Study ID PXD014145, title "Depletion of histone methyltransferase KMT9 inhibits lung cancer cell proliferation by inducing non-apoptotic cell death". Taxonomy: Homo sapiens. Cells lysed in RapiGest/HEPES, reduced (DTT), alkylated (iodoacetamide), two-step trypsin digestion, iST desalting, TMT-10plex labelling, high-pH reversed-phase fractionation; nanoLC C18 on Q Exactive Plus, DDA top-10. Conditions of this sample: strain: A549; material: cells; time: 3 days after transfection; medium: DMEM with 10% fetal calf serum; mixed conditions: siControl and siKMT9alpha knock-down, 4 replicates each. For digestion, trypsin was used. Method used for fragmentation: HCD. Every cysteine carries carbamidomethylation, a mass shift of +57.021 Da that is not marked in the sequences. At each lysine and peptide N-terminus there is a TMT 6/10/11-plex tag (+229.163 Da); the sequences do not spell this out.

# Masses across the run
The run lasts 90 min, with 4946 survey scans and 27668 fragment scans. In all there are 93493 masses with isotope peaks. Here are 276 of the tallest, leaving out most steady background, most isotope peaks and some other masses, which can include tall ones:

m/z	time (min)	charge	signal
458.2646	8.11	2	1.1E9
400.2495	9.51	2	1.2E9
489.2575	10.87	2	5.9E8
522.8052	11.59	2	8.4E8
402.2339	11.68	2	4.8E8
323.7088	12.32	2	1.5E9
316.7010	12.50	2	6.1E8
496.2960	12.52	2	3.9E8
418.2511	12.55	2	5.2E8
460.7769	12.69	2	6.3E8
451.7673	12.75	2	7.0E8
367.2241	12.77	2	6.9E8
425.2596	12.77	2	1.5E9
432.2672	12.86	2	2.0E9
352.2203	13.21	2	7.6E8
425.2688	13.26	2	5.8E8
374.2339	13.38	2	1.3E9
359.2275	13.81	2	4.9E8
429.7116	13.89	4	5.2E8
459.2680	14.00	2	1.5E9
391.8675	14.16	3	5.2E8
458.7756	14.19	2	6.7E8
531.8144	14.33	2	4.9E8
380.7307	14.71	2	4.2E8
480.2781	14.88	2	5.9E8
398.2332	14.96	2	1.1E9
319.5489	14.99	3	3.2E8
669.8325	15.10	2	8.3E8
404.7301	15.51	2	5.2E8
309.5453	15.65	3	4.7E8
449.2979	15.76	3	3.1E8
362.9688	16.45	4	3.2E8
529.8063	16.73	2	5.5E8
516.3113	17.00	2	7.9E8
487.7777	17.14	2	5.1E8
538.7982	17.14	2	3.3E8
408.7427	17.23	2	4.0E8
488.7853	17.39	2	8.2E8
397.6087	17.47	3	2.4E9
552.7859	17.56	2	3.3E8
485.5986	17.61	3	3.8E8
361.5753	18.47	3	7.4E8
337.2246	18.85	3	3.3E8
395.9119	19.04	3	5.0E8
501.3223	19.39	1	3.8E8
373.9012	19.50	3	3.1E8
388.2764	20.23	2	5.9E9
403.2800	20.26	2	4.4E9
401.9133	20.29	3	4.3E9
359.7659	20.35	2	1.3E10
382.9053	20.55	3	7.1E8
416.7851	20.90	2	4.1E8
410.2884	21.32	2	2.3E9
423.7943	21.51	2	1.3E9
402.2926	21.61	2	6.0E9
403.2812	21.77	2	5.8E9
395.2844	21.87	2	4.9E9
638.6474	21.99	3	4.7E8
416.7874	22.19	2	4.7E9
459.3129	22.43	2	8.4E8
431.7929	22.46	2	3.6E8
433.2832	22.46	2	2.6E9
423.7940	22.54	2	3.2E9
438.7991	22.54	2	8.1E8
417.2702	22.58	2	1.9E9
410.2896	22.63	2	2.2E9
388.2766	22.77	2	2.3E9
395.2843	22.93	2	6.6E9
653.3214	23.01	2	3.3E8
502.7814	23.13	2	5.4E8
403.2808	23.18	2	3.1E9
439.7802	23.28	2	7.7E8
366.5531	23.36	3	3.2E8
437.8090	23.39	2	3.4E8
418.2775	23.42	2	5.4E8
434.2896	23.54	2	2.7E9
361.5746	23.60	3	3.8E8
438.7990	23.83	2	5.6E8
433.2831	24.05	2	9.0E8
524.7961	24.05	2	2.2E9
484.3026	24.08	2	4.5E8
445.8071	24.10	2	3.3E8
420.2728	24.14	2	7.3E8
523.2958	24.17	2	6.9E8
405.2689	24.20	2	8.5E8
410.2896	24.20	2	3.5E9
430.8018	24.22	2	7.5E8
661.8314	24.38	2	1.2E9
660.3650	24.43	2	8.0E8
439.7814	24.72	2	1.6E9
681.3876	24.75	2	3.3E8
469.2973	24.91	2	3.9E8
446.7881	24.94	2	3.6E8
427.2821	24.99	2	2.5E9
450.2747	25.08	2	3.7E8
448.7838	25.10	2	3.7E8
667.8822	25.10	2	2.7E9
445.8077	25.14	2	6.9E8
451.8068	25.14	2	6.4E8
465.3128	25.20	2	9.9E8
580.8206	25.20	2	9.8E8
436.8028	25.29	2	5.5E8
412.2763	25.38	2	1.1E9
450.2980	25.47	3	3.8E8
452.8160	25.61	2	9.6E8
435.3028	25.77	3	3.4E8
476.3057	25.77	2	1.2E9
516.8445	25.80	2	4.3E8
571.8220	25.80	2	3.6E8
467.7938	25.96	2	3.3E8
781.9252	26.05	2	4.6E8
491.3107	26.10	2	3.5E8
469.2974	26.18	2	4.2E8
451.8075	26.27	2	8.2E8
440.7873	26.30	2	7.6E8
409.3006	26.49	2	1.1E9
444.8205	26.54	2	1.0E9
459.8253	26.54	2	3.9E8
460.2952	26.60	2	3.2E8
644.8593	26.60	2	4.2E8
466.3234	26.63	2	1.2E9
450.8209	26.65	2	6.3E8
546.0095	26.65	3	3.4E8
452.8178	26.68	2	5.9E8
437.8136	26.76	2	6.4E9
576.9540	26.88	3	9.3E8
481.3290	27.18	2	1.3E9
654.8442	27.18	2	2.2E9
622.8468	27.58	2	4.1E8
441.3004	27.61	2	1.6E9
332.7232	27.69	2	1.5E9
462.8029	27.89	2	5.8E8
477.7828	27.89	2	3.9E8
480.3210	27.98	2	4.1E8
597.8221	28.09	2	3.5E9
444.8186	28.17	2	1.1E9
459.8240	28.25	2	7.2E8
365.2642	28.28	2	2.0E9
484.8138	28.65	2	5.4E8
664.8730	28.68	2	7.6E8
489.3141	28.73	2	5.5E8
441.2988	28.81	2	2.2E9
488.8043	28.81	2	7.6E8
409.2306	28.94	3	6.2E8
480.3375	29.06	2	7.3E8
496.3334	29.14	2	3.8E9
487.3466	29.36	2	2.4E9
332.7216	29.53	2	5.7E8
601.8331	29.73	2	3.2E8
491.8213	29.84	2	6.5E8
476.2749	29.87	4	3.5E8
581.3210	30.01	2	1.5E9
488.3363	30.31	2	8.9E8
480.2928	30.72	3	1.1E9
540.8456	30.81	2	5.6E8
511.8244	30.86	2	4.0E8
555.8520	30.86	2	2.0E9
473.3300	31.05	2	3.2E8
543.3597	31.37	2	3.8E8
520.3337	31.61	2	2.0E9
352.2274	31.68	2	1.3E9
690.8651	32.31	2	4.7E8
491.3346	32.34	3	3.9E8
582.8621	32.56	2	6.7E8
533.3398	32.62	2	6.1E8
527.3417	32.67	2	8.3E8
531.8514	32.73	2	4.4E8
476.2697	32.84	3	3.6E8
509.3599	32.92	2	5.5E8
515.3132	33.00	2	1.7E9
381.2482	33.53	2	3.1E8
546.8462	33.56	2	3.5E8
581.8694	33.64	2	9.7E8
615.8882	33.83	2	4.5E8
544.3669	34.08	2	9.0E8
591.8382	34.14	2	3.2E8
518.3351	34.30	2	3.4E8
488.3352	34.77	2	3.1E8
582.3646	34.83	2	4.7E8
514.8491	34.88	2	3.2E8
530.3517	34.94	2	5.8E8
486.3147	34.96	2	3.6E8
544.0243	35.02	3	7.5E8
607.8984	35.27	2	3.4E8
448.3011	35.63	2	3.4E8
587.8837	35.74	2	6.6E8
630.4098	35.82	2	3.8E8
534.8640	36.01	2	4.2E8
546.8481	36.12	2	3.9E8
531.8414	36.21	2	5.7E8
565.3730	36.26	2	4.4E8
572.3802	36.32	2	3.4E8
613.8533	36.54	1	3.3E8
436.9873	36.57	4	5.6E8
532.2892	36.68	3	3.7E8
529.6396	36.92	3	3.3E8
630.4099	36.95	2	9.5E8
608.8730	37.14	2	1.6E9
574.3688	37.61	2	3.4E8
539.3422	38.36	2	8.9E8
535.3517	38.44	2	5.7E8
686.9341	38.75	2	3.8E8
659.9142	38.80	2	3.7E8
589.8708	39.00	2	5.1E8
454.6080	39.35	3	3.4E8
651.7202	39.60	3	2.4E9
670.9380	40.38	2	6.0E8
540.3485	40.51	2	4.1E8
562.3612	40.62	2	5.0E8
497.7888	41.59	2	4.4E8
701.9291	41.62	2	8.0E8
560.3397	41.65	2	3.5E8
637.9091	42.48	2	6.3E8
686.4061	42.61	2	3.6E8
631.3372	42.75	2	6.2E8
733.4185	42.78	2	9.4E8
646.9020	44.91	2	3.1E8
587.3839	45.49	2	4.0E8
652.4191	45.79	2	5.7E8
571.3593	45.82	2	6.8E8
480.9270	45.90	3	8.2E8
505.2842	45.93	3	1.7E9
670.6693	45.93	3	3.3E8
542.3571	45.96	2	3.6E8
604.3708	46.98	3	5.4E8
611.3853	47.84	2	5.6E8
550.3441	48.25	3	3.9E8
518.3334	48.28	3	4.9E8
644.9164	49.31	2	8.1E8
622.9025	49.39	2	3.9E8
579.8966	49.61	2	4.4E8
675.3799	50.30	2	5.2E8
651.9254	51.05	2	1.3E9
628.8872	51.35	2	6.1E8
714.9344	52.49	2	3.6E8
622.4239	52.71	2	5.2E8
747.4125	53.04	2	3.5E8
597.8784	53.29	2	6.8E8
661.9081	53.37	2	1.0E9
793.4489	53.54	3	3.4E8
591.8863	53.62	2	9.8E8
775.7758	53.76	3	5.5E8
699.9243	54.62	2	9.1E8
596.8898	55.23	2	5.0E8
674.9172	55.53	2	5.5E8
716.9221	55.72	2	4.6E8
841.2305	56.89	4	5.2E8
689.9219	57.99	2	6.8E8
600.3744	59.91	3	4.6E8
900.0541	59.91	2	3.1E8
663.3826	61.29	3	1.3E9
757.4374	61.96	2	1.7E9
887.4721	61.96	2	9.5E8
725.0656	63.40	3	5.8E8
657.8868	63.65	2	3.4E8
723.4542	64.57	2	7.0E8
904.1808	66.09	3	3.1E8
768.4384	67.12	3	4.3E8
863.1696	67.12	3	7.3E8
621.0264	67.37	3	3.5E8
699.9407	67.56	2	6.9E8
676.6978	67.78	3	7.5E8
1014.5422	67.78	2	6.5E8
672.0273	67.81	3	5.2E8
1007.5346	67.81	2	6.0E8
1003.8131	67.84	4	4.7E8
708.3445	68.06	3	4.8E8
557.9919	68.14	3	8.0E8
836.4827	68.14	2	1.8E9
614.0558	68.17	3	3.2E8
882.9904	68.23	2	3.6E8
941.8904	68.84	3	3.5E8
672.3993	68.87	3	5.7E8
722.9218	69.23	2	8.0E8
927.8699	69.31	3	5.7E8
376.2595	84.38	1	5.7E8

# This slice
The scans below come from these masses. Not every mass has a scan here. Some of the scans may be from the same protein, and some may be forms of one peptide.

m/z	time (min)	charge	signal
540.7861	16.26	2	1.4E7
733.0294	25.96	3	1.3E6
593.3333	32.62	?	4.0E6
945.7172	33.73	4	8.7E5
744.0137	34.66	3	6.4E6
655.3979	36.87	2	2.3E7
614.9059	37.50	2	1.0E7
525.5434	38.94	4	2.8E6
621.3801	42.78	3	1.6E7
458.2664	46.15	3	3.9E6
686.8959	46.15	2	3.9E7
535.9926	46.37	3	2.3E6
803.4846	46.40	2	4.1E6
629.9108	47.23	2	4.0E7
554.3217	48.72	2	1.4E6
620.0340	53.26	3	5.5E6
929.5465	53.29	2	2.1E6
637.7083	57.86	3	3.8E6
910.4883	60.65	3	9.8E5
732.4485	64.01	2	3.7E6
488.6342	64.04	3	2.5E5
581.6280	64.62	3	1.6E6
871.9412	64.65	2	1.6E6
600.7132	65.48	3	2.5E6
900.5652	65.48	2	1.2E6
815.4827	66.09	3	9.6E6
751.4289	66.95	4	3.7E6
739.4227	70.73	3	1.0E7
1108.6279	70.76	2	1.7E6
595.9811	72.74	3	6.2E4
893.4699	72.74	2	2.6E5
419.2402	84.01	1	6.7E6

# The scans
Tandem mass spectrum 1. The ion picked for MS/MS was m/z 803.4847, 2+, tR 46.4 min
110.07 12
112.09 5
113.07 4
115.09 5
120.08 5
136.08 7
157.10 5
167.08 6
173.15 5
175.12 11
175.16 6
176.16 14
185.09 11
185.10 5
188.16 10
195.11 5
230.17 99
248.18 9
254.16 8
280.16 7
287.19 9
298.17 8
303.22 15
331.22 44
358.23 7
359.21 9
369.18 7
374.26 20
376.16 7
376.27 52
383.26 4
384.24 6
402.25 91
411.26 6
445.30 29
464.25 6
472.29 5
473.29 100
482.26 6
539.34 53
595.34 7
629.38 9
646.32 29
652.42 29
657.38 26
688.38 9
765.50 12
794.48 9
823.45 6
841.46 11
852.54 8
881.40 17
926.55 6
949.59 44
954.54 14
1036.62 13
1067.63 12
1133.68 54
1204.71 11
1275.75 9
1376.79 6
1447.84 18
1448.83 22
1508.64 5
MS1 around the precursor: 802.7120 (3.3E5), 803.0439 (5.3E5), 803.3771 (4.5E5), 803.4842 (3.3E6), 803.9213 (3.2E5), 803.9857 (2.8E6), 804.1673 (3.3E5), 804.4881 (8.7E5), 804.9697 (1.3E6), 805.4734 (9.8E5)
Peak assignments: y1 at 376.27 | y2 at 539.34 | y3 at 652.42 | y4 at 765.50 | y5 at 852.54 | y6 at 949.59 | y7 at 1036.62 | y8 at 1133.68 | y9 at 1204.71 | y10 at 1275.75 | b1 at 331.22 | b2 at 402.25 | b3 at 473.29 | b5 at 657.38 | b7 at 841.46 | b8 at 954.54 | b9 at 1067.63 | b2-H2O at 384.24 | b7-H2O at 823.45 | a1 at 303.22 | a2 at 374.26 | a3 at 445.30 | a5 at 629.38 | a8 at 926.55 | precursor-H2O(2+) at 794.48 | internal PS-CO at 157.10 | internal PS-H2O at 167.08 | internal PS at 185.09 | internal PSL-H2O at 280.16 | internal PSL at 298.17 | internal PSPS at 369.18 | internal PSLL at 411.26 | internal PSPSL at 482.26 | internal PSPSLL at 595.34 | immonium Y at 136.08 | tag ion at 230.17
Potential peptides:
1. TAAPSPSLLYK (0.99)
Source protein: Death-inducer obliterator 1 (DIDO1, Q9BTC0)

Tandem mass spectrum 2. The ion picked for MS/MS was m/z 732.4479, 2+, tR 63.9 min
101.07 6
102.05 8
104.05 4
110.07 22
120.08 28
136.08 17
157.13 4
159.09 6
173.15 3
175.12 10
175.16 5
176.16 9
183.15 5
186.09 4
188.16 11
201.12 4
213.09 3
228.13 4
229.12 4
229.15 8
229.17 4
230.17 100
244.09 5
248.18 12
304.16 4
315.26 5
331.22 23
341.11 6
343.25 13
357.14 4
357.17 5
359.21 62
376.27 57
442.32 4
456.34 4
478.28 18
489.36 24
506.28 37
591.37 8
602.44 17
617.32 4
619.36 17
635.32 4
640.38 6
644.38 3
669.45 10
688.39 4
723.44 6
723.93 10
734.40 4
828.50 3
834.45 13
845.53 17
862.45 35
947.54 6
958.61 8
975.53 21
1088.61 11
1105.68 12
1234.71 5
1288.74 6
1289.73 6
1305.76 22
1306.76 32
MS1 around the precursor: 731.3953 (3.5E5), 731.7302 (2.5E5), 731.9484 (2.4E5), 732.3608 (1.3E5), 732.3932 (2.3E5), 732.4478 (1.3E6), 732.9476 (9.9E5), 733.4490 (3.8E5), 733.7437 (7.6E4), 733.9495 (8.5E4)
Peak assignments: y1 at 376.27 | y2 at 489.36 | y3 at 602.44 | y5 at 845.53 | y6 at 958.61 | y7 at 1105.68 | b1 at 359.21 | b2 at 506.28 | b3 at 619.36 | b5 at 862.45 | b6 at 975.53 | b7 at 1088.61 | y5-NH3 at 828.50 | a1 at 331.22 | a2 at 478.28 | a3 at 591.37 | a5 at 834.45 | a6 at 947.54 | precursor-H2O(2+) at 723.44 | precursor-NH3(2+) at 723.93 | internal LN at 228.13 | internal NE at 244.09 | internal LNE at 357.17 | immonium E at 102.05 | immonium F at 120.08 | tag ion at 230.17
Potential peptides:
1. EFLNELLK (0.99)
Source protein: Ubiquitin-protein ligase E3C (UBE3C, Q15386)

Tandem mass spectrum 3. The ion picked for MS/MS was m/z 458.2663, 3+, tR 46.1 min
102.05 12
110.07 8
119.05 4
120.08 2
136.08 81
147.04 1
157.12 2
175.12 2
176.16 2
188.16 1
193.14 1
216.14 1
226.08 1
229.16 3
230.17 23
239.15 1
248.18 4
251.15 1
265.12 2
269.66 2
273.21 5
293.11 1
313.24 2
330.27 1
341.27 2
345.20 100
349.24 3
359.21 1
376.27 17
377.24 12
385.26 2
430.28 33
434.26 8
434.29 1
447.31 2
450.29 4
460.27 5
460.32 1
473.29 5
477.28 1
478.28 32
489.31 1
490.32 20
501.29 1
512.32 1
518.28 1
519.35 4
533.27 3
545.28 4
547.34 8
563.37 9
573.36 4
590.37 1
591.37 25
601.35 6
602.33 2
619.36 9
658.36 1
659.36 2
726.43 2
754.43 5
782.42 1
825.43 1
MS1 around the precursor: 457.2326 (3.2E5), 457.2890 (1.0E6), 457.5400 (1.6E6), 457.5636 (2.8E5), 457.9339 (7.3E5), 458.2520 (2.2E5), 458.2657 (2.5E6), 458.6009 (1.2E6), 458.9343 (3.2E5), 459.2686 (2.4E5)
Peak assignments: y1 at 376.27 | y2 at 490.32 | y3 at 619.36 | y4 at 782.42 | b1 at 377.24 | b2 at 478.28 | b3 at 591.37 | b4 at 754.43 | y2-NH3 at 473.29 | y3-H2O at 601.35 | y3-NH3 at 602.33 | b2-H2O at 460.27 | b3-H2O at 573.36 | a1 at 349.24 | a2 at 450.29 | a3 at 563.37 | a4 at 726.43 | internal YE-CO at 265.12 | internal YE at 293.11 | immonium E at 102.05 | immonium F at 120.08 | immonium Y at 136.08 | tag ion at 230.17
Potential peptides:
1. FTLYENK (0.99)
Source protein: DNA-directed RNA polymerase I subunit RPA49 (POLR1E, Q9GZS1)

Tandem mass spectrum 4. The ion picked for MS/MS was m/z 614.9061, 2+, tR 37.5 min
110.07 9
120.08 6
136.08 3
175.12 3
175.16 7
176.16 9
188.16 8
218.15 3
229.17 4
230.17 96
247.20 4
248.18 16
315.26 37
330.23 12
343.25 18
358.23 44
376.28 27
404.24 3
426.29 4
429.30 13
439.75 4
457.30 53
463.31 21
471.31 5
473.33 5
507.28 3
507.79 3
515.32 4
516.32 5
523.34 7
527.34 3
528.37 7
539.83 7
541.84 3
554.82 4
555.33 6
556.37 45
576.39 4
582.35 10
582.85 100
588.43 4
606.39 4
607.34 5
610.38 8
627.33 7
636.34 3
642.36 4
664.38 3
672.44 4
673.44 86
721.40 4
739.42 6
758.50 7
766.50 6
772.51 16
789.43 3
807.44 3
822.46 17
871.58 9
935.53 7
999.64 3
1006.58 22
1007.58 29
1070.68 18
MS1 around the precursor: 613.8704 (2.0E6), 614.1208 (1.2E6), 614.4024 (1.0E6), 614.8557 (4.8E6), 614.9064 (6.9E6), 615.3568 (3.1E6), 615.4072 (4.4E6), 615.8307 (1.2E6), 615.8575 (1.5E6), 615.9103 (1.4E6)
Peak assignments: y1 at 376.28 | y2 at 463.31 | y3 at 576.39 | y4 at 673.44 | y5 at 772.51 | y6 at 871.58 | b1 at 358.23 | b2 at 457.30 | b3 at 556.37 | b5 at 766.50 | a1 at 330.23 | a2 at 429.30 | a3 at 528.37 | precursor-NH3(2+) at 606.39 | tag ion at 230.17
Potential peptides:
1. QVVPISK (0.99)
Source protein: Ribosomal RNA processing protein 36 homolog (RRP36, Q96EU6)

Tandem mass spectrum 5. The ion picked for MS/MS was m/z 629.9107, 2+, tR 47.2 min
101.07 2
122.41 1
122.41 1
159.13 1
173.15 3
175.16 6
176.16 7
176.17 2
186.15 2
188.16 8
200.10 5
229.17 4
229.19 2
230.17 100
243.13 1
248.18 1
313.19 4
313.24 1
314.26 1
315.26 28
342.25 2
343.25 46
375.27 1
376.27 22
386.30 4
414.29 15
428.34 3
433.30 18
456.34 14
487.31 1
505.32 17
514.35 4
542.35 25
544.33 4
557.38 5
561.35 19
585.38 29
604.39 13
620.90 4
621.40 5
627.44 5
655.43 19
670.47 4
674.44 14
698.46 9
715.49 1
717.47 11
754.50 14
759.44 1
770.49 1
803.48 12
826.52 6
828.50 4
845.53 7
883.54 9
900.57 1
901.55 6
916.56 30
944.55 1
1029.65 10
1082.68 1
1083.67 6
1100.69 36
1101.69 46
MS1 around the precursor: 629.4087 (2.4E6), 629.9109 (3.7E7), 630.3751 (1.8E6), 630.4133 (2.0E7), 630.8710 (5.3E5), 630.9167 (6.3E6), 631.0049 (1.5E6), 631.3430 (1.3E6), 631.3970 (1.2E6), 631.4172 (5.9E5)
Peak assignments: y1 at 376.27 | y2 at 433.30 | y3 at 561.35 | y4 at 674.44 | y5 at 803.48 | y6 at 916.56 | b1 at 343.25 | b2 at 456.34 | b3 at 585.38 | b4 at 698.46 | b5 at 826.52 | b6 at 883.54 | y3-NH3 at 544.33 | a1 at 315.26 | a2 at 428.34 | a3 at 557.38 | a4 at 670.47 | precursor-H2O(2+) at 620.90 | precursor-NH3(2+) at 621.40 | internal LE at 243.13 | immonium Q at 101.07 | tag ion at 230.17
Potential peptides:
1. LLEIQGK (0.85)
2. LAQLVEK (0.05)
More than one peptide fits the precursor and some of the fragments.
Source protein: General transcription factor 3C polypeptide 4 (GTF3C4, Q9UKN8)

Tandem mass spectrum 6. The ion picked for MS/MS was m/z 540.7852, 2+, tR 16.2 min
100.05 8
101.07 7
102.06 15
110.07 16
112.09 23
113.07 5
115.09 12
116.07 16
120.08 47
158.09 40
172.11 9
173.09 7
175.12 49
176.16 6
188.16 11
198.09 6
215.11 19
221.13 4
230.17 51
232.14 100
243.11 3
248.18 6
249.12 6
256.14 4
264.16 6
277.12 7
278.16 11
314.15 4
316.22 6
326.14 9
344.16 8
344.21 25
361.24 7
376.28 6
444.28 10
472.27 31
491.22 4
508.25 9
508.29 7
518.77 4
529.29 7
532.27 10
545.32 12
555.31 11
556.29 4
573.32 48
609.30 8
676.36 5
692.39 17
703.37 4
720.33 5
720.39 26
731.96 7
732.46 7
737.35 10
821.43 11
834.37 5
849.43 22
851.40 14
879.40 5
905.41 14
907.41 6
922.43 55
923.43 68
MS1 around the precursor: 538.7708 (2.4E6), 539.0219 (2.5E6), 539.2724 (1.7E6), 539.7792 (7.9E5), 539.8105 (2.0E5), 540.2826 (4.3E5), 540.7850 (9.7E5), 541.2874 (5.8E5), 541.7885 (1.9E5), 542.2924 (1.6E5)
Peak assignments: y1 at 175.12 | y2 at 232.14 | y4 at 508.25 | y5 at 609.30 | y6 at 737.35 | b1 at 344.21 | b2 at 472.27 | b3 at 573.32 | b4 at 720.39 | b5 at 849.43 | y1-NH3 at 158.09 | y2-NH3 at 215.11 | y3-NH3 at 344.16 | y4-NH3 at 491.22 | y6-NH3 at 720.33 | b3-H2O at 555.31 | b3-NH3 at 556.29 | b4-NH3 at 703.37 | a1 at 316.22 | a2 at 444.28 | a3 at 545.32 | a4 at 692.39 | a5 at 821.43 | precursor-NH3(2+) at 532.27 | internal TF-CO at 221.13 | internal TF at 249.12 | internal FE at 277.12 | immonium Q at 101.07 | immonium E at 102.06 | immonium R-NH3 at 112.09 | immonium F at 120.08 | tag ion at 230.17
Potential peptides:
1. NQTFEGR (0.99)
Source protein: Death-inducer obliterator 1 (DIDO1, Q9BTC0)

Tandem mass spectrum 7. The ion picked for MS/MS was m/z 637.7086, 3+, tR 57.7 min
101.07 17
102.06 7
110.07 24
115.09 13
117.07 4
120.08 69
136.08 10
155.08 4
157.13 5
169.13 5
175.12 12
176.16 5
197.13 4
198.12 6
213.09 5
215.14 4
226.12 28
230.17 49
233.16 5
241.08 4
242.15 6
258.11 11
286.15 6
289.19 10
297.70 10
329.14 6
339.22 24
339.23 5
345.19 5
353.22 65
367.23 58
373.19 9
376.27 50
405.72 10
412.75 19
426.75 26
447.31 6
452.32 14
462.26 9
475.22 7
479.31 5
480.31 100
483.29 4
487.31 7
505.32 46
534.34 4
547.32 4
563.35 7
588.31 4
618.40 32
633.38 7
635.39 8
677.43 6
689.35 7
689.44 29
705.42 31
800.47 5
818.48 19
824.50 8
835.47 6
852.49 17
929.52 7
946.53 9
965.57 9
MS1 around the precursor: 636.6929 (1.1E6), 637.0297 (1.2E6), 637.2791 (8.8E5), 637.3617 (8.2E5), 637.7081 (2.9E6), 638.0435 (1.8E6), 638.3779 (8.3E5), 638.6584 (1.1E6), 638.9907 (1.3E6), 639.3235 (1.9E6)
Peak assignments: y1 at 376.27 | y2 at 505.32 | y3 at 618.40 | y4 at 689.44 | y5 at 818.48 | y6 at 946.53 | b1 at 367.23 | b2 at 480.31 | b3(2+) at 289.19 | b4 at 705.42 | b4(2+) at 353.22 | b5 at 852.49 | b5(2+) at 426.75 | b6 at 965.57 | b6(2+) at 483.29 | b7(2+) at 547.32 | y2-H2O at 487.31 | y5-H2O at 800.47 | y6-NH3 at 929.52 | a1 at 339.23 | a2 at 452.32 | a4 at 677.43 | a5 at 824.50 | internal PQ-CO at 198.12 | internal PQ at 226.12 | internal LQ at 242.15 | internal QE at 258.11 | internal QEA at 329.14 | internal PQF at 373.19 | immonium Q at 101.07 | immonium E at 102.06 | immonium H at 110.07 | immonium F at 120.08 | tag ion at 230.17
Potential peptides:
1. HIPQFLQEALEK (0.99)
Source protein: General transcription factor 3C polypeptide 4 (GTF3C4, Q9UKN8)

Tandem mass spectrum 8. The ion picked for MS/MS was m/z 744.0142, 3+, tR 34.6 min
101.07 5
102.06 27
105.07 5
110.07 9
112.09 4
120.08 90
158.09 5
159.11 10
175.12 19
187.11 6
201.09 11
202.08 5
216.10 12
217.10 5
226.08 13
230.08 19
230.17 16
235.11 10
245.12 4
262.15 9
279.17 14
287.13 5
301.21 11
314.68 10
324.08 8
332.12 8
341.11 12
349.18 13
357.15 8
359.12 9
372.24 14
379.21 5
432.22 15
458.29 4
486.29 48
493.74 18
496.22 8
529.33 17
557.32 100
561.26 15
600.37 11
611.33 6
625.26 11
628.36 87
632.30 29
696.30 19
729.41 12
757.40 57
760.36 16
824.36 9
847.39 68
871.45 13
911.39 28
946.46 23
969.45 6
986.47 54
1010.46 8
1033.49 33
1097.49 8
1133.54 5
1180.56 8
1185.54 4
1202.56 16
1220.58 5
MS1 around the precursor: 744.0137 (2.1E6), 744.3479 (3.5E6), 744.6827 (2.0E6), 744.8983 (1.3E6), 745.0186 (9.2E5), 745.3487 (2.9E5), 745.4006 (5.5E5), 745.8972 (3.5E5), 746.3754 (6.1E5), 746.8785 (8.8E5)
Peak assignments: y1 at 175.12 | y2 at 262.15 | y3 at 349.18 | y4 at 496.22 | y5 at 625.26 | y6 at 696.30 | y7 at 824.36 | y8 at 911.39 | y9 at 1010.46 | y10 at 1097.49 | b1 at 301.21 | b2 at 372.24 | b3 at 486.29 | b4 at 557.32 | b5 at 628.36 | b6 at 757.40 | b7 at 871.45 | b8 at 986.47 | b9 at 1133.54 | b10 at 1220.58 | y1-NH3 at 158.09 | y2-NH3 at 245.12 | y4-CH4SO at 432.22 | y5-CH4SO at 561.26 | y6-CH4SO at 632.30 | y7-CH4SO at 760.36 | y8-CH4SO at 847.39 | y9-CH4SO at 946.46 | y10-CH4SO at 1033.49 | y11-CH4SO at 1180.56 | b5-NH3 at 611.33 | b8-NH3 at 969.45 | b10-H2O at 1202.56 | a3 at 458.29 | a4 at 529.33 | a5 at 600.37 | a6 at 729.41 | internal SV-CO at 159.11 | internal SV at 187.11 | internal AE at 201.09 | internal ND-CO at 202.08 | internal SQ at 216.10 | internal FS-H2O at 217.10 | internal ND at 230.08 | internal FS at 235.11 | internal SQA at 287.13 | internal END-H2O at 341.11 | internal END at 359.12 | immonium Q at 101.07 | immonium E at 102.06 | immonium R-NH3 at 112.09 | immonium F at 120.08 | tag ion at 230.17
Potential peptides:
1. AANAAENDFSVSQAEM[+15.9949]SSR (0.99)
Source protein: ATP-binding cassette sub-family F member 1 (ABCF1, Q8NE71)

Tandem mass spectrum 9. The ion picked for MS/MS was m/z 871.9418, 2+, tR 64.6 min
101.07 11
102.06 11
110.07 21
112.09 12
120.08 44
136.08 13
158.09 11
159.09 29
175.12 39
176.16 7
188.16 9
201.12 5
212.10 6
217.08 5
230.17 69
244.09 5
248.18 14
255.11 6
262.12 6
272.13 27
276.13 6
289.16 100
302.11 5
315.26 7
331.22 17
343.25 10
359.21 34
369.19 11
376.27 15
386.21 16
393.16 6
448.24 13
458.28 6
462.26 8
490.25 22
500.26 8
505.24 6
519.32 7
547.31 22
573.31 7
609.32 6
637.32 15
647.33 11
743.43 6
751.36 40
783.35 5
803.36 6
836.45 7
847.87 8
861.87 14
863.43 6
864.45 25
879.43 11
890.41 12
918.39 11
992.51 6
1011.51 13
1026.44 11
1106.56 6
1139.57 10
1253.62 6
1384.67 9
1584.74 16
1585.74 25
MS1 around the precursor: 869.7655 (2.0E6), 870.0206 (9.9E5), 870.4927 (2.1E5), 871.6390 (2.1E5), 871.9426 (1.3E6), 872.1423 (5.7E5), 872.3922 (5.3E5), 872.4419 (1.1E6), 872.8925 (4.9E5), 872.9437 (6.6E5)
Peak assignments: y1 at 175.12 | y2 at 289.16 | y4 at 505.24 | y7 at 879.43 | y8 at 992.51 | y9 at 1106.56 | y10 at 1253.62 | y11 at 1384.67 | b1 at 359.21 | b2 at 490.25 | b3 at 637.32 | b4 at 751.36 | b5 at 864.45 | b6 at 1011.51 | b7 at 1139.57 | y1-NH3 at 158.09 | y2-NH3 at 272.13 | a1 at 331.22 | a2 at 462.26 | a3 at 609.32 | a5 at 836.45 | precursor-NH3(2+) at 863.43 | internal VT at 201.12 | internal TD at 217.08 | internal FN at 262.12 | internal FQ at 276.13 | internal MFN at 393.16 | immonium Q at 101.07 | immonium E at 102.06 | immonium R-NH3 at 112.09 | immonium F at 120.08 | tag ion at 230.17
Potential peptides:
1. EMFNLFQVTDNR (0.99)
Source protein: Death-inducer obliterator 1 (DIDO1, Q9BTC0)

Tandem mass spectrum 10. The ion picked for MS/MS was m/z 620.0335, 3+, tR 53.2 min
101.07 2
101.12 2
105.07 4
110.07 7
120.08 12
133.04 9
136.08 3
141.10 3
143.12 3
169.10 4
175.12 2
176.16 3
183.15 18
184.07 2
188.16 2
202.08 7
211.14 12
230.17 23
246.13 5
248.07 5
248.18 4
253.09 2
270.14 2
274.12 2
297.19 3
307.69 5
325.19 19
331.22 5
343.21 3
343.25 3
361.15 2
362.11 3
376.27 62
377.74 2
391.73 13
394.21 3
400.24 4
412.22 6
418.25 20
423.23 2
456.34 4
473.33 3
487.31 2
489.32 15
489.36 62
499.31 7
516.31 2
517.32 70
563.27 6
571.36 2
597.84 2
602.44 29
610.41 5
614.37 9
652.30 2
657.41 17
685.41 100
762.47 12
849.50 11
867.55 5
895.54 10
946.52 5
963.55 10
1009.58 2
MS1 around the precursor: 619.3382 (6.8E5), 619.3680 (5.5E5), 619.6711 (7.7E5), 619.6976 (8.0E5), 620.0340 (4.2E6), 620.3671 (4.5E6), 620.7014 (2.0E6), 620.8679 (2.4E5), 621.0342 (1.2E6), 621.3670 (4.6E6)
Peak assignments: y1 at 376.27 | y2 at 489.36 | y3 at 602.44 | y4 at 762.47 | y5 at 849.50 | y6 at 963.55 | b1 at 331.22 | b2 at 418.25 | b3 at 517.32 | b4 at 614.37 | b5 at 685.41 | b7 at 895.54 | b8 at 1009.58 | y6-NH3 at 946.52 | b2-H2O at 400.24 | b3-H2O at 499.31 | a3 at 489.32 | a5 at 657.41 | a7 at 867.55 | internal PA-CO at 141.10 | internal PA at 169.10 | internal PL-CO at 183.15 | internal NS-H2O at 184.07 | internal NS at 202.08 | internal PL at 211.14 | internal CL-CO at 246.13 | internal SC at 248.07 | internal CL at 274.12 | internal PLN at 325.19 | internal SCL at 361.15 | internal NSC at 362.11 | internal PLNS at 412.22 | immonium C(cam) at 133.04 | tag ion at 230.17
Potential peptides:
1. TSVPAPLNSCLLK (0.99)
Source protein: General transcription factor 3C polypeptide 4 (GTF3C4, Q9UKN8)

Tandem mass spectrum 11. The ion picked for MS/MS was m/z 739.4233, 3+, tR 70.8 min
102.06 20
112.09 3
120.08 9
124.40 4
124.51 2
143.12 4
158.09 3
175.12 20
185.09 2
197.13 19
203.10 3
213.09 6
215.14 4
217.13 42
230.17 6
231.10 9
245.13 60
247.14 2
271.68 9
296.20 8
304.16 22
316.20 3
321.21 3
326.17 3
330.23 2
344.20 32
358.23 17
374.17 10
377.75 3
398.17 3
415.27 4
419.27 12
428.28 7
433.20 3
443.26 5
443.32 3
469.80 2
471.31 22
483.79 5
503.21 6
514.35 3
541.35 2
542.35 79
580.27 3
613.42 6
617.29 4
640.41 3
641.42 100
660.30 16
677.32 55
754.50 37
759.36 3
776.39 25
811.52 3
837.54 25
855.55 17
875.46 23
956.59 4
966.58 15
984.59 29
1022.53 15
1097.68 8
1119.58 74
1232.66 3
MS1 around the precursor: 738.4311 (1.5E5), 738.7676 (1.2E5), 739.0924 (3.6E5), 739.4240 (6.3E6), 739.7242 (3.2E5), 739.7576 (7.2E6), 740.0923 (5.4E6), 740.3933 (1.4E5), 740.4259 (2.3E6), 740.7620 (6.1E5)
Peak assignments: y1 at 175.12 | y2 at 304.16 | y3 at 433.20 | y4 at 580.27 | y5 at 677.32 | y6 at 776.39 | y7 at 875.46 | y8 at 1022.53 | y9 at 1119.58 | y10 at 1232.66 | b1 at 358.23 | b2 at 471.31 | b3 at 542.35 | b4 at 641.42 | b5 at 754.50 | b6 at 855.55 | b7 at 984.59 | b8 at 1097.68 | y1-NH3 at 158.09 | y5-NH3 at 660.30 | y6-NH3 at 759.36 | b6-H2O at 837.54 | b7-H2O at 966.58 | a1 at 330.23 | a2 at 443.32 | a3 at 514.35 | a4 at 613.42 | a7 at 956.59 | internal VP at 197.13 | internal TE-CO at 203.10 | internal TE-H2O at 213.09 | internal LT at 215.14 | internal PF-CO at 217.13 | internal TE at 231.10 | internal PF at 245.13 | internal FV at 247.14 | internal VVP at 296.20 | internal PFV at 344.20 | internal PFE at 374.17 | internal PFVV at 443.26 | internal PFEE at 503.21 | immonium E at 102.06 | immonium R-NH3 at 112.09 | immonium F at 120.08 | tag ion at 230.17
Potential peptides:
1. QLAVLTELPFVVPFEER (0.99)
Source protein: Ubiquitin-protein ligase E3C (UBE3C, Q15386)

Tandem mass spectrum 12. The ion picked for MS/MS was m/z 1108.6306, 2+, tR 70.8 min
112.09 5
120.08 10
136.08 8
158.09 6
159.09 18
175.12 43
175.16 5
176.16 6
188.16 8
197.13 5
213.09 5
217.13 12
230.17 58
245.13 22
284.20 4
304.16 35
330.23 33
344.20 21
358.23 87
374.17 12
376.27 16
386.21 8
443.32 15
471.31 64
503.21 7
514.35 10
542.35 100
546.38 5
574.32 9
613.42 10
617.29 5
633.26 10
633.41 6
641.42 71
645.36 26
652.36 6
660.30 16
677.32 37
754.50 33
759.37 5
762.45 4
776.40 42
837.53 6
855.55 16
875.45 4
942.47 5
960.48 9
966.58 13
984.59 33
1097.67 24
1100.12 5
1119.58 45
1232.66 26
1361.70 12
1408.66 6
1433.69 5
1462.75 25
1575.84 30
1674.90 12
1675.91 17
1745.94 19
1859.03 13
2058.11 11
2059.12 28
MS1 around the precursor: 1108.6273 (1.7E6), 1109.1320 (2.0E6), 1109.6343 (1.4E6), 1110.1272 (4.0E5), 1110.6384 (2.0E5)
The same neutral mass as scan 11, in a different charge state and at about the same time. Shared peaks include scan 11's b7, b8, y1, y2, y5, y6, y9 and y10.
Peak assignments: y1 at 175.12 | y2 at 304.16 | y5 at 677.32 | y6 at 776.40 | y9 at 1119.58 | y10 at 1232.66 | y11 at 1361.70 | y12 at 1462.75 | y13 at 1575.84 | y14 at 1674.90 | y15 at 1745.94 | y16 at 1859.03 | b1 at 358.23 | b2 at 471.31 | b3 at 542.35 | b4 at 641.42 | b5 at 754.50 | b6 at 855.55 | b7 at 984.59 | b8 at 1097.67 | y1-NH3 at 158.09 | y5-NH3 at 660.30 | y6-NH3 at 759.37 | b6-H2O at 837.53 | b7-H2O at 966.58 | a1 at 330.23 | a2 at 443.32 | a3 at 514.35 | a4 at 613.42 | precursor-NH3(2+) at 1100.12 | internal VP at 197.13 | internal PF-CO at 217.13 | internal PF at 245.13 | internal LAV at 284.20 | internal PFV at 344.20 | internal PFE at 374.17 | internal PFEE at 503.21 | immonium R-NH3 at 112.09 | immonium F at 120.08 | tag ion at 230.17 | y14 13C at 1675.91
Potential peptides:
1. QLAVLTELPFVVPFEER (0.99)
Source protein: Ubiquitin-protein ligase E3C (UBE3C, Q15386)

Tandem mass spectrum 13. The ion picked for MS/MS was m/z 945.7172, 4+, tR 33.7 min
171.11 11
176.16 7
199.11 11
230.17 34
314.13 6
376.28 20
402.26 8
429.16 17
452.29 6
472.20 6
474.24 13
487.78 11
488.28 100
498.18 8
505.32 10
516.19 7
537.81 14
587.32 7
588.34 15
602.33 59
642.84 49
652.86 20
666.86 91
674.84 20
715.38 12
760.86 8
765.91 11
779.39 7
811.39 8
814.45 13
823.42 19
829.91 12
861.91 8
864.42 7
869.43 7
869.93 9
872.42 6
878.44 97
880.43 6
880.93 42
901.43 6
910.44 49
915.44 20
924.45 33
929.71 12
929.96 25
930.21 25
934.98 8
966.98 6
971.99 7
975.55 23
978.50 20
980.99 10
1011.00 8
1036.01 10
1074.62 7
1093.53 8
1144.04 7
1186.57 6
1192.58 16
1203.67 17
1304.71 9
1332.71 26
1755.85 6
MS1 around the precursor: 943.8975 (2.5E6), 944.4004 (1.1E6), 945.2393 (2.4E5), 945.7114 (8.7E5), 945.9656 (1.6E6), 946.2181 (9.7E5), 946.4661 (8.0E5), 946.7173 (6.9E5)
Peak assignments: y1 at 376.28 | y2 at 505.32 | y10(2+) at 674.84 | y12(2+) at 760.86 | y13(2+) at 811.39 | y14(2+) at 861.91 | y15(2+) at 910.44 | y16(2+) at 966.98 | b3(2+) at 402.26 | b5 at 975.55 | b5(2+) at 488.28 | b6 at 1074.62 | b6(2+) at 537.81 | b7 at 1203.67 | b7(2+) at 602.33 | b8 at 1332.71 | b8(2+) at 666.86 | b9(2+) at 715.38 | b10(2+) at 765.91 | b11(2+) at 823.42 | b12(2+) at 880.93 | b13(2+) at 924.45 | b14(2+) at 980.99 | y5-CH4SO at 814.45 | y10-CH4SO(2+) at 642.84 | y13-CH4SO(2+) at 779.39 | y14-CH4SO(2+) at 829.91 | y15-CH4SO(2+) at 878.44 | y15-H2O(2+) at 901.43 | y16-CH4SO(2+) at 934.98 | b12-NH3(2+) at 872.42 | b13-H2O(2+) at 915.44 | b14-H2O(2+) at 971.99 | a8 at 1304.71 | precursor-CH4SO(4+) at 929.71 | internal PT-CO at 171.11 | internal PT at 199.11 | internal PTD at 314.13 | internal PTDD at 429.16 | internal PTTGD at 472.20 | internal PTDDS at 516.19 | tag ion at 230.17 | precursor-CH4SO(4+) 13C at 929.96 | precursor-CH4SO(4+) 13C2 at 930.21
Potential peptides:
1. SKEGDVEEPTDDSLPTTGDAGGREPM[+15.9949]EEK (0.99)
Source protein: General transcription factor 3C polypeptide 4 (GTF3C4, Q9UKN8)

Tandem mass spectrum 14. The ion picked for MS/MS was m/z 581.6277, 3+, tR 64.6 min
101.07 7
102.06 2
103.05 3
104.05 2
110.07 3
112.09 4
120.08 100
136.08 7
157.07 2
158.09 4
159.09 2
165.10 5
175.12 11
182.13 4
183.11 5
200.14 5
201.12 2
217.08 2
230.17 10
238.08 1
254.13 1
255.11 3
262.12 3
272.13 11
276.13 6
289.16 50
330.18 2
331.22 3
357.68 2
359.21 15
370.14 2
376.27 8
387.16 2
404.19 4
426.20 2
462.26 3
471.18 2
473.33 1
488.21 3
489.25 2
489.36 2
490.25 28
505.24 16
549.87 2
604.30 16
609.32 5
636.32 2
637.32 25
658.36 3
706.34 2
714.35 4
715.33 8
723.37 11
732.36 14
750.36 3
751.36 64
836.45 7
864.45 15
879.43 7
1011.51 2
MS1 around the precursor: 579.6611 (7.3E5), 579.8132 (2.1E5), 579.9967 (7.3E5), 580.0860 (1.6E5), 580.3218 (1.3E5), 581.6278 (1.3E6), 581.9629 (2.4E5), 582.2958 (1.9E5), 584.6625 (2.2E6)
Same neutral mass as scan 9, in a different charge state and at about the same time. The peaks in common include scan 9's b3, b4, b5, b6, y1, y2, y4 and y7.
Peak assignments: y1 at 175.12 | y2 at 289.16 | y3 at 404.19 | y4 at 505.24 | y5 at 604.30 | y6 at 732.36 | y7 at 879.43 | b1 at 359.21 | b2 at 490.25 | b3 at 637.32 | b4 at 751.36 | b5 at 864.45 | b6 at 1011.51 | y1-NH3 at 158.09 | y2-NH3 at 272.13 | y3-NH3 at 387.16 | y4-NH3 at 488.21 | y6-H2O at 714.35 | y6-NH3 at 715.33 | y6-H2O(2+) at 357.68 | a1 at 331.22 | a2 at 462.26 | a3 at 609.32 | a4 at 723.37 | a5 at 836.45 | internal VT-H2O at 183.11 | internal VT at 201.12 | internal TD at 217.08 | internal FN at 262.12 | internal FQ at 276.13 | immonium Q at 101.07 | immonium E at 102.06 | immonium M at 104.05 | immonium R-NH3 at 112.09 | immonium F at 120.08 | tag ion at 230.17
Potential peptides:
1. EMFNLFQVTDNR (0.99)
Source protein: Death-inducer obliterator 1 (DIDO1, Q9BTC0)

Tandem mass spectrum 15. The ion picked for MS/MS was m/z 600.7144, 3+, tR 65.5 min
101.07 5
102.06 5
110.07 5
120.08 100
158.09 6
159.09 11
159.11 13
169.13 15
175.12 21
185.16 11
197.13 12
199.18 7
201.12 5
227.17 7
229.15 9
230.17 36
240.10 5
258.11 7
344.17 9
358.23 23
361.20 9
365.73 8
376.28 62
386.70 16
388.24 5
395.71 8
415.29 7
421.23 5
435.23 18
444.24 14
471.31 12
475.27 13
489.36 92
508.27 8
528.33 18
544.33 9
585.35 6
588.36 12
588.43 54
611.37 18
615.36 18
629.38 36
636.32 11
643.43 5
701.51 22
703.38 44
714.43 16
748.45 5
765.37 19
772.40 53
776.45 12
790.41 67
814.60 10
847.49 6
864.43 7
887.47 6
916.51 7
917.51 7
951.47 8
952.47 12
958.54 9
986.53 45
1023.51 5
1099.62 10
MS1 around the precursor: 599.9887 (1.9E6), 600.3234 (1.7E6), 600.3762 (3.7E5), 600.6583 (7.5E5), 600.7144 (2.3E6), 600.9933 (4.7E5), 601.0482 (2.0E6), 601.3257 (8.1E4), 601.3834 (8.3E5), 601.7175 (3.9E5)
Peak assignments: y1 at 376.28 | y2 at 489.36 | y3 at 588.43 | y4 at 701.51 | y5 at 814.60 | b2 at 388.24 | b3 at 475.27 | b4 at 588.36 | b5 at 703.38 | b6 at 790.41 | b7 at 887.47 | b8 at 986.53 | b9 at 1099.62 | b6-H2O at 772.40 | a8 at 958.54 | internal PV-CO at 169.13 | internal PV at 197.13 | internal LL-CO at 199.18 | internal SL at 201.12 | internal LL at 227.17 | tag ion at 230.17
Potential peptides:
1. SASLDSPVLLVIK (0.99)
Source protein: Nuclear receptor coactivator 7 (NCOA7, Q8NI08)
Likely also present: QIGTFASVEQFWR, charge 3, m/z 599.99; its peaks: y1 at 175.12 | y2 at 361.20 | b2 at 471.31 | y3 at 508.27 | b3 at 528.33 | b4 at 629.38 | y4 at 636.32 | y5 at 765.37 | b5 at 776.45 | b6 at 847.49 | y6 at 864.43 | y7 at 951.47

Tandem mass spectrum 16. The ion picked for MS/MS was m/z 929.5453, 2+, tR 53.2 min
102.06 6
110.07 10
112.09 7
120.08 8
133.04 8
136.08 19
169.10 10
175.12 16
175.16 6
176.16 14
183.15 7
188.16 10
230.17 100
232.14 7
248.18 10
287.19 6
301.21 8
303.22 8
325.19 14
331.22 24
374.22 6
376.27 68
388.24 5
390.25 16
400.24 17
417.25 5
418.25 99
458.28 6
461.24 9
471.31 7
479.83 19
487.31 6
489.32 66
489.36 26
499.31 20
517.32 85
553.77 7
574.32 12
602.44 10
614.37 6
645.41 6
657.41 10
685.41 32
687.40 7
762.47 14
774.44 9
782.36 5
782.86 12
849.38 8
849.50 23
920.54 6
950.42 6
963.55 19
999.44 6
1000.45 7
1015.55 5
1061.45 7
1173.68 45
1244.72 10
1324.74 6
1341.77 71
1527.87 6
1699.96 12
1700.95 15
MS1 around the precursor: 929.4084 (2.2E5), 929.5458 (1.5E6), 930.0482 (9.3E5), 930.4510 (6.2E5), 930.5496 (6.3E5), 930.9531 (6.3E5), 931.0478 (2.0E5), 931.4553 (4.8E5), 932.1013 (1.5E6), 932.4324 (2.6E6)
Same neutral mass as scan 10, in a different charge state and at about the same time. Recurring here: that scan's b4, b5, y1, y2, y3, y4, y5 and y6.
Peak assignments: y1 at 376.27 | y2 at 489.36 | y3 at 602.44 | y4 at 762.47 | y5 at 849.50 | y6 at 963.55 | y8 at 1173.68 | y9 at 1244.72 | y10 at 1341.77 | y12 at 1527.87 | b1 at 331.22 | b2 at 418.25 | b3 at 517.32 | b4 at 614.37 | b5 at 685.41 | y10-NH3 at 1324.74 | b2-H2O at 400.24 | b3-H2O at 499.31 | a1 at 303.22 | a2 at 390.25 | a3 at 489.32 | a5 at 657.41 | precursor-H2O(2+) at 920.54 | internal PA at 169.10 | internal PLN at 325.19 | immonium C(cam) at 133.04 | tag ion at 230.17
Potential peptides:
1. TSVPAPLNSCLLK (0.99)
Source protein: General transcription factor 3C polypeptide 4 (GTF3C4, Q9UKN8)

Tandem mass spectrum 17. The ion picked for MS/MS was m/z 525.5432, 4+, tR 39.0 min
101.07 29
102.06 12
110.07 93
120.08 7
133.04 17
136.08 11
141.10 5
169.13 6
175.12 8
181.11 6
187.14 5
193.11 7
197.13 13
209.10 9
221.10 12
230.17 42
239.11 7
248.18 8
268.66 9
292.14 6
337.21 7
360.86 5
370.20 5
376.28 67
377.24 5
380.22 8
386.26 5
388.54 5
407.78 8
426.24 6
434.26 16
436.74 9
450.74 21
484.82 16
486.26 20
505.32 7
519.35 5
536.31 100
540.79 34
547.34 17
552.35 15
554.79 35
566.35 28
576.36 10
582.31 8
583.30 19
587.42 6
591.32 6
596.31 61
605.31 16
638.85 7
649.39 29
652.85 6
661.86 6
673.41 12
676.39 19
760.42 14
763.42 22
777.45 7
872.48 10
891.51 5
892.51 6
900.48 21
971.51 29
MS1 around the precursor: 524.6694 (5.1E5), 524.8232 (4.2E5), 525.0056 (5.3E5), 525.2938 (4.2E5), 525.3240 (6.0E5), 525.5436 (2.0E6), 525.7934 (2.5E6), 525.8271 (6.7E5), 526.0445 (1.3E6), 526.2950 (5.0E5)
Peak assignments: y1 at 376.28 | y2 at 536.31 | y2(2+) at 268.66 | y3 at 649.39 | y4 at 777.45 | b1 at 377.24 | b2 at 434.26 | b3 at 547.34 | b4 at 676.39 | b5 at 763.42 | b6 at 900.48 | b6(2+) at 450.74 | b7 at 971.51 | b7(2+) at 486.26 | b8(2+) at 554.79 | b8(3+) at 370.20 | b9(2+) at 605.31 | b10(2+) at 661.86 | y4-NH3 at 760.42 | b9-H2O(2+) at 596.31 | b10-H2O(2+) at 652.85 | a3 at 519.35 | a6 at 872.48 | internal HA-CO at 181.11 | internal HA at 209.10 | internal HT-H2O at 221.10 | internal HT at 239.11 | immonium Q at 101.07 | immonium E at 102.06 | immonium H at 110.07 | immonium F at 120.08 | immonium C(cam) at 133.04 | tag ion at 230.17
Potential peptides:
1. FGLESHAHTIQICK (0.99)
Source protein: ATP-binding cassette sub-family F member 1 (ABCF1, Q8NE71)

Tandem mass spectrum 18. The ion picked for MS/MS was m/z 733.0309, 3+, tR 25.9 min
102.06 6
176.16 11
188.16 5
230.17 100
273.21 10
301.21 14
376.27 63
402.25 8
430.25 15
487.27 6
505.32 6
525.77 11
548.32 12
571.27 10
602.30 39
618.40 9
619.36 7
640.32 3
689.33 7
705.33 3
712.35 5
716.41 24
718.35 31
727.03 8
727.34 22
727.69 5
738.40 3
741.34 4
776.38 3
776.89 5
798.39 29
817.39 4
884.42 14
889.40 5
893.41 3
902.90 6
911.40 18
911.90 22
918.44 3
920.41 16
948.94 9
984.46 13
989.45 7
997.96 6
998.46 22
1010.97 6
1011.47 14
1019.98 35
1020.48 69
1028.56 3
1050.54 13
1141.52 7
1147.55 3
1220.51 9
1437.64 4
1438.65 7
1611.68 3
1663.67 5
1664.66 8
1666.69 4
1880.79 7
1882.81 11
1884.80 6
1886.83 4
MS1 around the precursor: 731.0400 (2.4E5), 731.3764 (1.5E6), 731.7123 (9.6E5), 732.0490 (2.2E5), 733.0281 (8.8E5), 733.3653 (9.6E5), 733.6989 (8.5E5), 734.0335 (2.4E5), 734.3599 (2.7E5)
Peak assignments: none
Potential peptides: not identified

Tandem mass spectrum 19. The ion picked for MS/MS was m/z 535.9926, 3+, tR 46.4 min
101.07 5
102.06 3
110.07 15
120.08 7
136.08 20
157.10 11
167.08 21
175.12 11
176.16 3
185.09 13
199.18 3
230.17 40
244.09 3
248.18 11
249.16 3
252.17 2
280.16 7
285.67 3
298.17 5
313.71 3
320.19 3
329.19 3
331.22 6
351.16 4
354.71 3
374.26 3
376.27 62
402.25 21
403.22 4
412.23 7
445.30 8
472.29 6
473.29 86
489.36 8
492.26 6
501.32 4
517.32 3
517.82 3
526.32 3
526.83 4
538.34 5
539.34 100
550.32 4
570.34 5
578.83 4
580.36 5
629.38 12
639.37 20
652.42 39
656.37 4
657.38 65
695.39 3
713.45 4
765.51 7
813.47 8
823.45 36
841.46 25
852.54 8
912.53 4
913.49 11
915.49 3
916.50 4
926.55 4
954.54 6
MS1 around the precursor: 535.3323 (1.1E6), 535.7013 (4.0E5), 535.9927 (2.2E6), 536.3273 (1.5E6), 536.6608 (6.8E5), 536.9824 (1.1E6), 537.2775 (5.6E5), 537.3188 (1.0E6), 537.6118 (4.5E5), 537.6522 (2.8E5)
The same neutral mass as scan 1, in a different charge state and at about the same time. Shared peaks include that scan's b5, b7, b8, y1, y2, y3, y4 and y5.
Peak assignments: y1 at 376.27 | y2 at 539.34 | y3 at 652.42 | y4 at 765.51 | y5 at 852.54 | b1 at 331.22 | b2 at 402.25 | b3 at 473.29 | b4 at 570.34 | b5 at 657.38 | b7 at 841.46 | b8 at 954.54 | b5-H2O at 639.37 | b7-H2O at 823.45 | a2 at 374.26 | a3 at 445.30 | a5 at 629.38 | a7 at 813.47 | a8 at 926.55 | internal PS-CO at 157.10 | internal PS-H2O at 167.08 | internal PS at 185.09 | internal PSL-H2O at 280.16 | internal PSL at 298.17 | immonium Y at 136.08 | tag ion at 230.17
Potential peptides:
1. TAAPSPSLLYK (0.99)
Source protein: Death-inducer obliterator 1 (DIDO1, Q9BTC0)

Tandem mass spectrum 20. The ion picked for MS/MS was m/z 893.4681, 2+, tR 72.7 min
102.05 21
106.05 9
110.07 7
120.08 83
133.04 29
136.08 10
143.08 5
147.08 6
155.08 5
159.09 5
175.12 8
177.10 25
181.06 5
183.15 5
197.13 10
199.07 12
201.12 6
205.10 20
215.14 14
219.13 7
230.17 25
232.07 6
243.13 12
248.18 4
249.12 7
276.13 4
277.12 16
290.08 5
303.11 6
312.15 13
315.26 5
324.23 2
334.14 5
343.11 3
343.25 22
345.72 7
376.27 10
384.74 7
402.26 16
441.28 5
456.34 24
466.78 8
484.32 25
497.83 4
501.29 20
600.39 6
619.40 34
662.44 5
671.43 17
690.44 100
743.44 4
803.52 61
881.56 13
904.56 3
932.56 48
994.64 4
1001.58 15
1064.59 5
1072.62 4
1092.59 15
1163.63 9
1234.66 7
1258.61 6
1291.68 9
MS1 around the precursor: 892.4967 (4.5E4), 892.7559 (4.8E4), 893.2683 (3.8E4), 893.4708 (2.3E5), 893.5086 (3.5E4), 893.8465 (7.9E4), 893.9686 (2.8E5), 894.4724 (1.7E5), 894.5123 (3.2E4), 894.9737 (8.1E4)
Peak assignments: y1 at 106.05 | y2 at 219.13 | b1 at 343.25 | b2 at 456.34 | b3 at 619.40 | b4 at 690.44 | b5 at 803.52 | b6 at 932.56 | b7 at 1092.59 | b8 at 1163.63 | b9 at 1234.66 | b10 at 1291.68 | y2-H2O at 201.12 | a1 at 315.26 | a4 at 662.44 | a6 at 904.56 | a7 at 1064.59 | internal AA at 143.08 | internal GF-CO at 177.10 | internal GF at 205.10 | internal IE-CO at 215.14 | internal CA at 232.07 | internal IE at 243.13 | internal FE-CO at 249.12 | internal AGF at 276.13 | internal FE at 277.12 | internal EC at 290.08 | internal CAA at 303.11 | internal GFE at 334.14 | immonium E at 102.05 | immonium F at 120.08 | immonium C(cam) at 133.04 | immonium Y at 136.08 | tag ion at 230.17
Potential peptides:
1. LLYAIECAAGFELS (0.99)
Source protein: Ubiquitin-protein ligase E3C (UBE3C, Q15386)

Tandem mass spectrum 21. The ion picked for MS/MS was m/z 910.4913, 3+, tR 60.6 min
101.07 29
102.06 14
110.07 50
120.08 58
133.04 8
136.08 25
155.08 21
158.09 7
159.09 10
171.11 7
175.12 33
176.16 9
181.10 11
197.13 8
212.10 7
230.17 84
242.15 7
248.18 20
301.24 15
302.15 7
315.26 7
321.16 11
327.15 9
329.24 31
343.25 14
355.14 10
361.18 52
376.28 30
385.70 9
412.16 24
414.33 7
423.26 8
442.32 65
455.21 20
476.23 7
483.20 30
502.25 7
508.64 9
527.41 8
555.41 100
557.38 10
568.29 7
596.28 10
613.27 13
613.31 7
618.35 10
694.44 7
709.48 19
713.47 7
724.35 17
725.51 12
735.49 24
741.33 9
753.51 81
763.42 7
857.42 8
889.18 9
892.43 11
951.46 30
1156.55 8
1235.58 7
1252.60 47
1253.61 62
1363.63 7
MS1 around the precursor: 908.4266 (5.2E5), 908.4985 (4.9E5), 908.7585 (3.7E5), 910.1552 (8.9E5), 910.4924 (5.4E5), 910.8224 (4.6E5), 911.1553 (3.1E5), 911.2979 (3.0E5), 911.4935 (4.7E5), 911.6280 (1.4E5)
Peak assignments: y1 at 175.12 | y3 at 361.18 | y3(2+) at 181.10 | y5 at 613.27 | y6 at 741.33 | y8 at 951.46 | y8(2+) at 476.23 | y11 at 1252.60 | b1 at 329.24 | b2 at 442.32 | b3 at 555.41 | b5 at 753.51 | y1-NH3 at 158.09 | y11-NH3 at 1235.58 | y12-NH3 at 1363.63 | b5-H2O at 735.49 | a1 at 301.24 | a2 at 414.33 | a3 at 527.41 | a5 at 725.51 | internal PG at 155.08 | internal LQ at 242.15 | internal PGF at 302.15 | internal PPC at 355.14 | internal PPCG at 412.16 | internal PPCGA at 483.20 | internal PPCGAL at 596.28 | immonium Q at 101.07 | immonium E at 102.06 | immonium H at 110.07 | immonium F at 120.08 | immonium C(cam) at 133.04 | tag ion at 230.17 | y11 13C at 1253.61
Potential peptides:
1. VLLPTPPCGALQPGFPLQHDGER selected as M+1 (0.90)
Source protein: Death-inducer obliterator 1 (DIDO1, Q9BTC0)

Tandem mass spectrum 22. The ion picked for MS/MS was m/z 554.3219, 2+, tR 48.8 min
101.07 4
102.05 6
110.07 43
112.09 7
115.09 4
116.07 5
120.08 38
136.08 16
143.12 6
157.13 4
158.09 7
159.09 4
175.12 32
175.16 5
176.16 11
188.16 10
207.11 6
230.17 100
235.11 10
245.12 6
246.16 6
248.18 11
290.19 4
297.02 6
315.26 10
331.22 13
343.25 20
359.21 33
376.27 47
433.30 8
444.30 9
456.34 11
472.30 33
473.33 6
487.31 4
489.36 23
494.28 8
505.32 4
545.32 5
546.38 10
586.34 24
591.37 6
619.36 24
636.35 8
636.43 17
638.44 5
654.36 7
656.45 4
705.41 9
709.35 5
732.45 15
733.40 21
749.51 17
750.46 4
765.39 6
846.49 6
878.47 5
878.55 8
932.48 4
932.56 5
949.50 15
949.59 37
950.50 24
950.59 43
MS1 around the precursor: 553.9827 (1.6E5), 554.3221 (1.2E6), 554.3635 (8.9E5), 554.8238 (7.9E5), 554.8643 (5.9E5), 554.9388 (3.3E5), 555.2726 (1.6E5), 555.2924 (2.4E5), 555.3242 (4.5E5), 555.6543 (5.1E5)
Peak assignments: y1 at 175.12 | y5 at 636.35 | y6 at 765.39 | b1 at 343.25 | b2 at 472.30 | b3 at 586.34 | b4 at 733.40 | b5 at 846.49 | y1-NH3 at 158.09 | y2-NH3 at 245.12 | a1 at 315.26 | a2 at 444.30 | a4 at 705.41 | precursor-H2O(2+) at 545.32 | immonium E at 102.05 | immonium R-NH3 at 112.09 | immonium F at 120.08 | tag ion at 230.17
Potential peptides:
1. LENFLSR (0.99)
Source protein: Ribosomal RNA processing protein 36 homolog (RRP36, Q96EU6) (or a close relative)

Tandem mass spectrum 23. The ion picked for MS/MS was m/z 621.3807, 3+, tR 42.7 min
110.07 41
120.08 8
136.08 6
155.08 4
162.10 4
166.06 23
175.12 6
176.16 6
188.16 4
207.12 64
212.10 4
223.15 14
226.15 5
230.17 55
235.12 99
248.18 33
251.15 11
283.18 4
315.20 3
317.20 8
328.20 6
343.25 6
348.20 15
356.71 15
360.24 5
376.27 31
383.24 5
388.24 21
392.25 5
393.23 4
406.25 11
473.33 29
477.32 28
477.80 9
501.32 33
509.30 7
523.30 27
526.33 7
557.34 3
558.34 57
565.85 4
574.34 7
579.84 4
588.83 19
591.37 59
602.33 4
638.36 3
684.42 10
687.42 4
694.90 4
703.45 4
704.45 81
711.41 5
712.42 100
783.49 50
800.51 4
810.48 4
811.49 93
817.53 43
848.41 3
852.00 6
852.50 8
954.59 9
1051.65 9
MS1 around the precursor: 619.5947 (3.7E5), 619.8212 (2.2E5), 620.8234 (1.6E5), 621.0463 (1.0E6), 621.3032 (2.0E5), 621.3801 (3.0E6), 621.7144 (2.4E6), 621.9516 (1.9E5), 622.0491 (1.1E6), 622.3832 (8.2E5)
Peak assignments: y1 at 376.27 | y2 at 477.32 | y3 at 591.37 | y4 at 704.45 | y5 at 817.53 | y6 at 954.59 | y6(2+) at 477.80 | y7 at 1051.65 | y7(2+) at 526.33 | b1 at 317.20 | b2 at 388.24 | b3 at 501.32 | b4 at 558.34 | b6 at 712.42 | b7 at 811.49 | b9(2+) at 523.30 | b10(2+) at 579.84 | y3-NH3 at 574.34 | y4-NH3 at 687.42 | y5-NH3 at 800.51 | a2 at 360.24 | a3 at 473.33 | a6 at 684.42 | a7 at 783.49 | internal GP at 155.08 | internal PH-CO at 207.12 | internal GPG at 212.10 | internal HI-CO at 223.15 | internal PH at 235.12 | internal HI at 251.15 | internal PHI at 348.20 | immonium H at 110.07 | tag ion at 230.17
Potential peptides:
1. SALGPGVPHIINTK (0.99)
Source protein: DNA-directed RNA polymerase I subunit RPA49 (POLR1E, Q9GZS1)

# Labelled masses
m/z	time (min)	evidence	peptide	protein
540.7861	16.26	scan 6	NQTFEGR	DIDO1
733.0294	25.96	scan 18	unassigned	-
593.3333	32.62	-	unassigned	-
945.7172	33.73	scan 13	SKEGDVEEPTDDSLPTTGDAGGREPM[+15.9949]EEK	GTF3C4
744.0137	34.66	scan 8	AANAAENDFSVSQAEM[+15.9949]SSR	ABCF1
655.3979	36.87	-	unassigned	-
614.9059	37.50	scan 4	QVVPISK	RRP36
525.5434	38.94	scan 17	FGLESHAHTIQICK	ABCF1
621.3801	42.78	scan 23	SALGPGVPHIINTK	POLR1E
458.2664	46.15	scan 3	FTLYENK	POLR1E
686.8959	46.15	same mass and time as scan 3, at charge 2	FTLYENK	POLR1E
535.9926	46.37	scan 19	TAAPSPSLLYK	DIDO1
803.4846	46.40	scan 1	TAAPSPSLLYK	DIDO1
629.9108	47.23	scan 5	LLEIQGK	GTF3C4
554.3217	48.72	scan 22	LENFLSR	RRP36 (or a close relative)
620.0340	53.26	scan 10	TSVPAPLNSCLLK	GTF3C4
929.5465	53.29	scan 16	TSVPAPLNSCLLK	GTF3C4
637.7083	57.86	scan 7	HIPQFLQEALEK	GTF3C4
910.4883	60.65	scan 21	VLLPTPPCGALQPGFPLQHDGER selected as M+1	DIDO1
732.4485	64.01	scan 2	EFLNELLK	UBE3C
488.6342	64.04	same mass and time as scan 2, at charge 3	EFLNELLK	UBE3C
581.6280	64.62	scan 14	EMFNLFQVTDNR	DIDO1
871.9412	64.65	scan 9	EMFNLFQVTDNR	DIDO1
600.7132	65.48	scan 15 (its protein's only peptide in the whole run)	SASLDSPVLLVIK	NCOA7 (rests on one peptide)
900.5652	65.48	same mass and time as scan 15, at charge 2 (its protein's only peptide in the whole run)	SASLDSPVLLVIK	NCOA7 (rests on one peptide)
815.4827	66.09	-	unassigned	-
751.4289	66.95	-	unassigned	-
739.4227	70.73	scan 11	QLAVLTELPFVVPFEER	UBE3C
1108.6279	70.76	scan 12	QLAVLTELPFVVPFEER	UBE3C
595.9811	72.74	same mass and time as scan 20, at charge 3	LLYAIECAAGFELS	UBE3C
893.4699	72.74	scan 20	LLYAIECAAGFELS	UBE3C
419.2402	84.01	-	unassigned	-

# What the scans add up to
- Scans 1, 6, 9, 14, 19 and 21: 4 peptides of Death-inducer obliterator 1 (DIDO1, Q9BTC0). These scans cover residues 519-529, 709-720, 1658-1680 and 2080-2086 of its 2240 residues.
- Scans 2, 11, 12 and 20: 3 peptides of Ubiquitin-protein ligase E3C (UBE3C, Q15386). These scans cover residues 682-698, 775-782 and 1070-1083 of its 1083 residues.
- Scans 3 and 23: 2 peptides of DNA-directed RNA polymerase I subunit RPA49 (POLR1E, Q9GZS1). These scans cover residues 41-47 and 296-309 of its 419 residues.
- Scans 4 and 22: 2 peptides of Ribosomal RNA processing protein 36 homolog (RRP36, Q96EU6). These scans cover residues 108-114 and 235-241 of its 259 residues. 1 of the peptides could also come from a close relative.
- Scans 5, 7, 10, 13 and 16: 4 peptides of General transcription factor 3C polypeptide 4 (GTF3C4, Q9UKN8). These scans cover residues 107-119, 552-563 and 640-675 of its 822 residues.
- Scans 8 and 17: 2 peptides of ATP-binding cassette sub-family F member 1 (ABCF1, Q8NE71). These scans cover residues 276-294 and 729-742 of its 845 residues.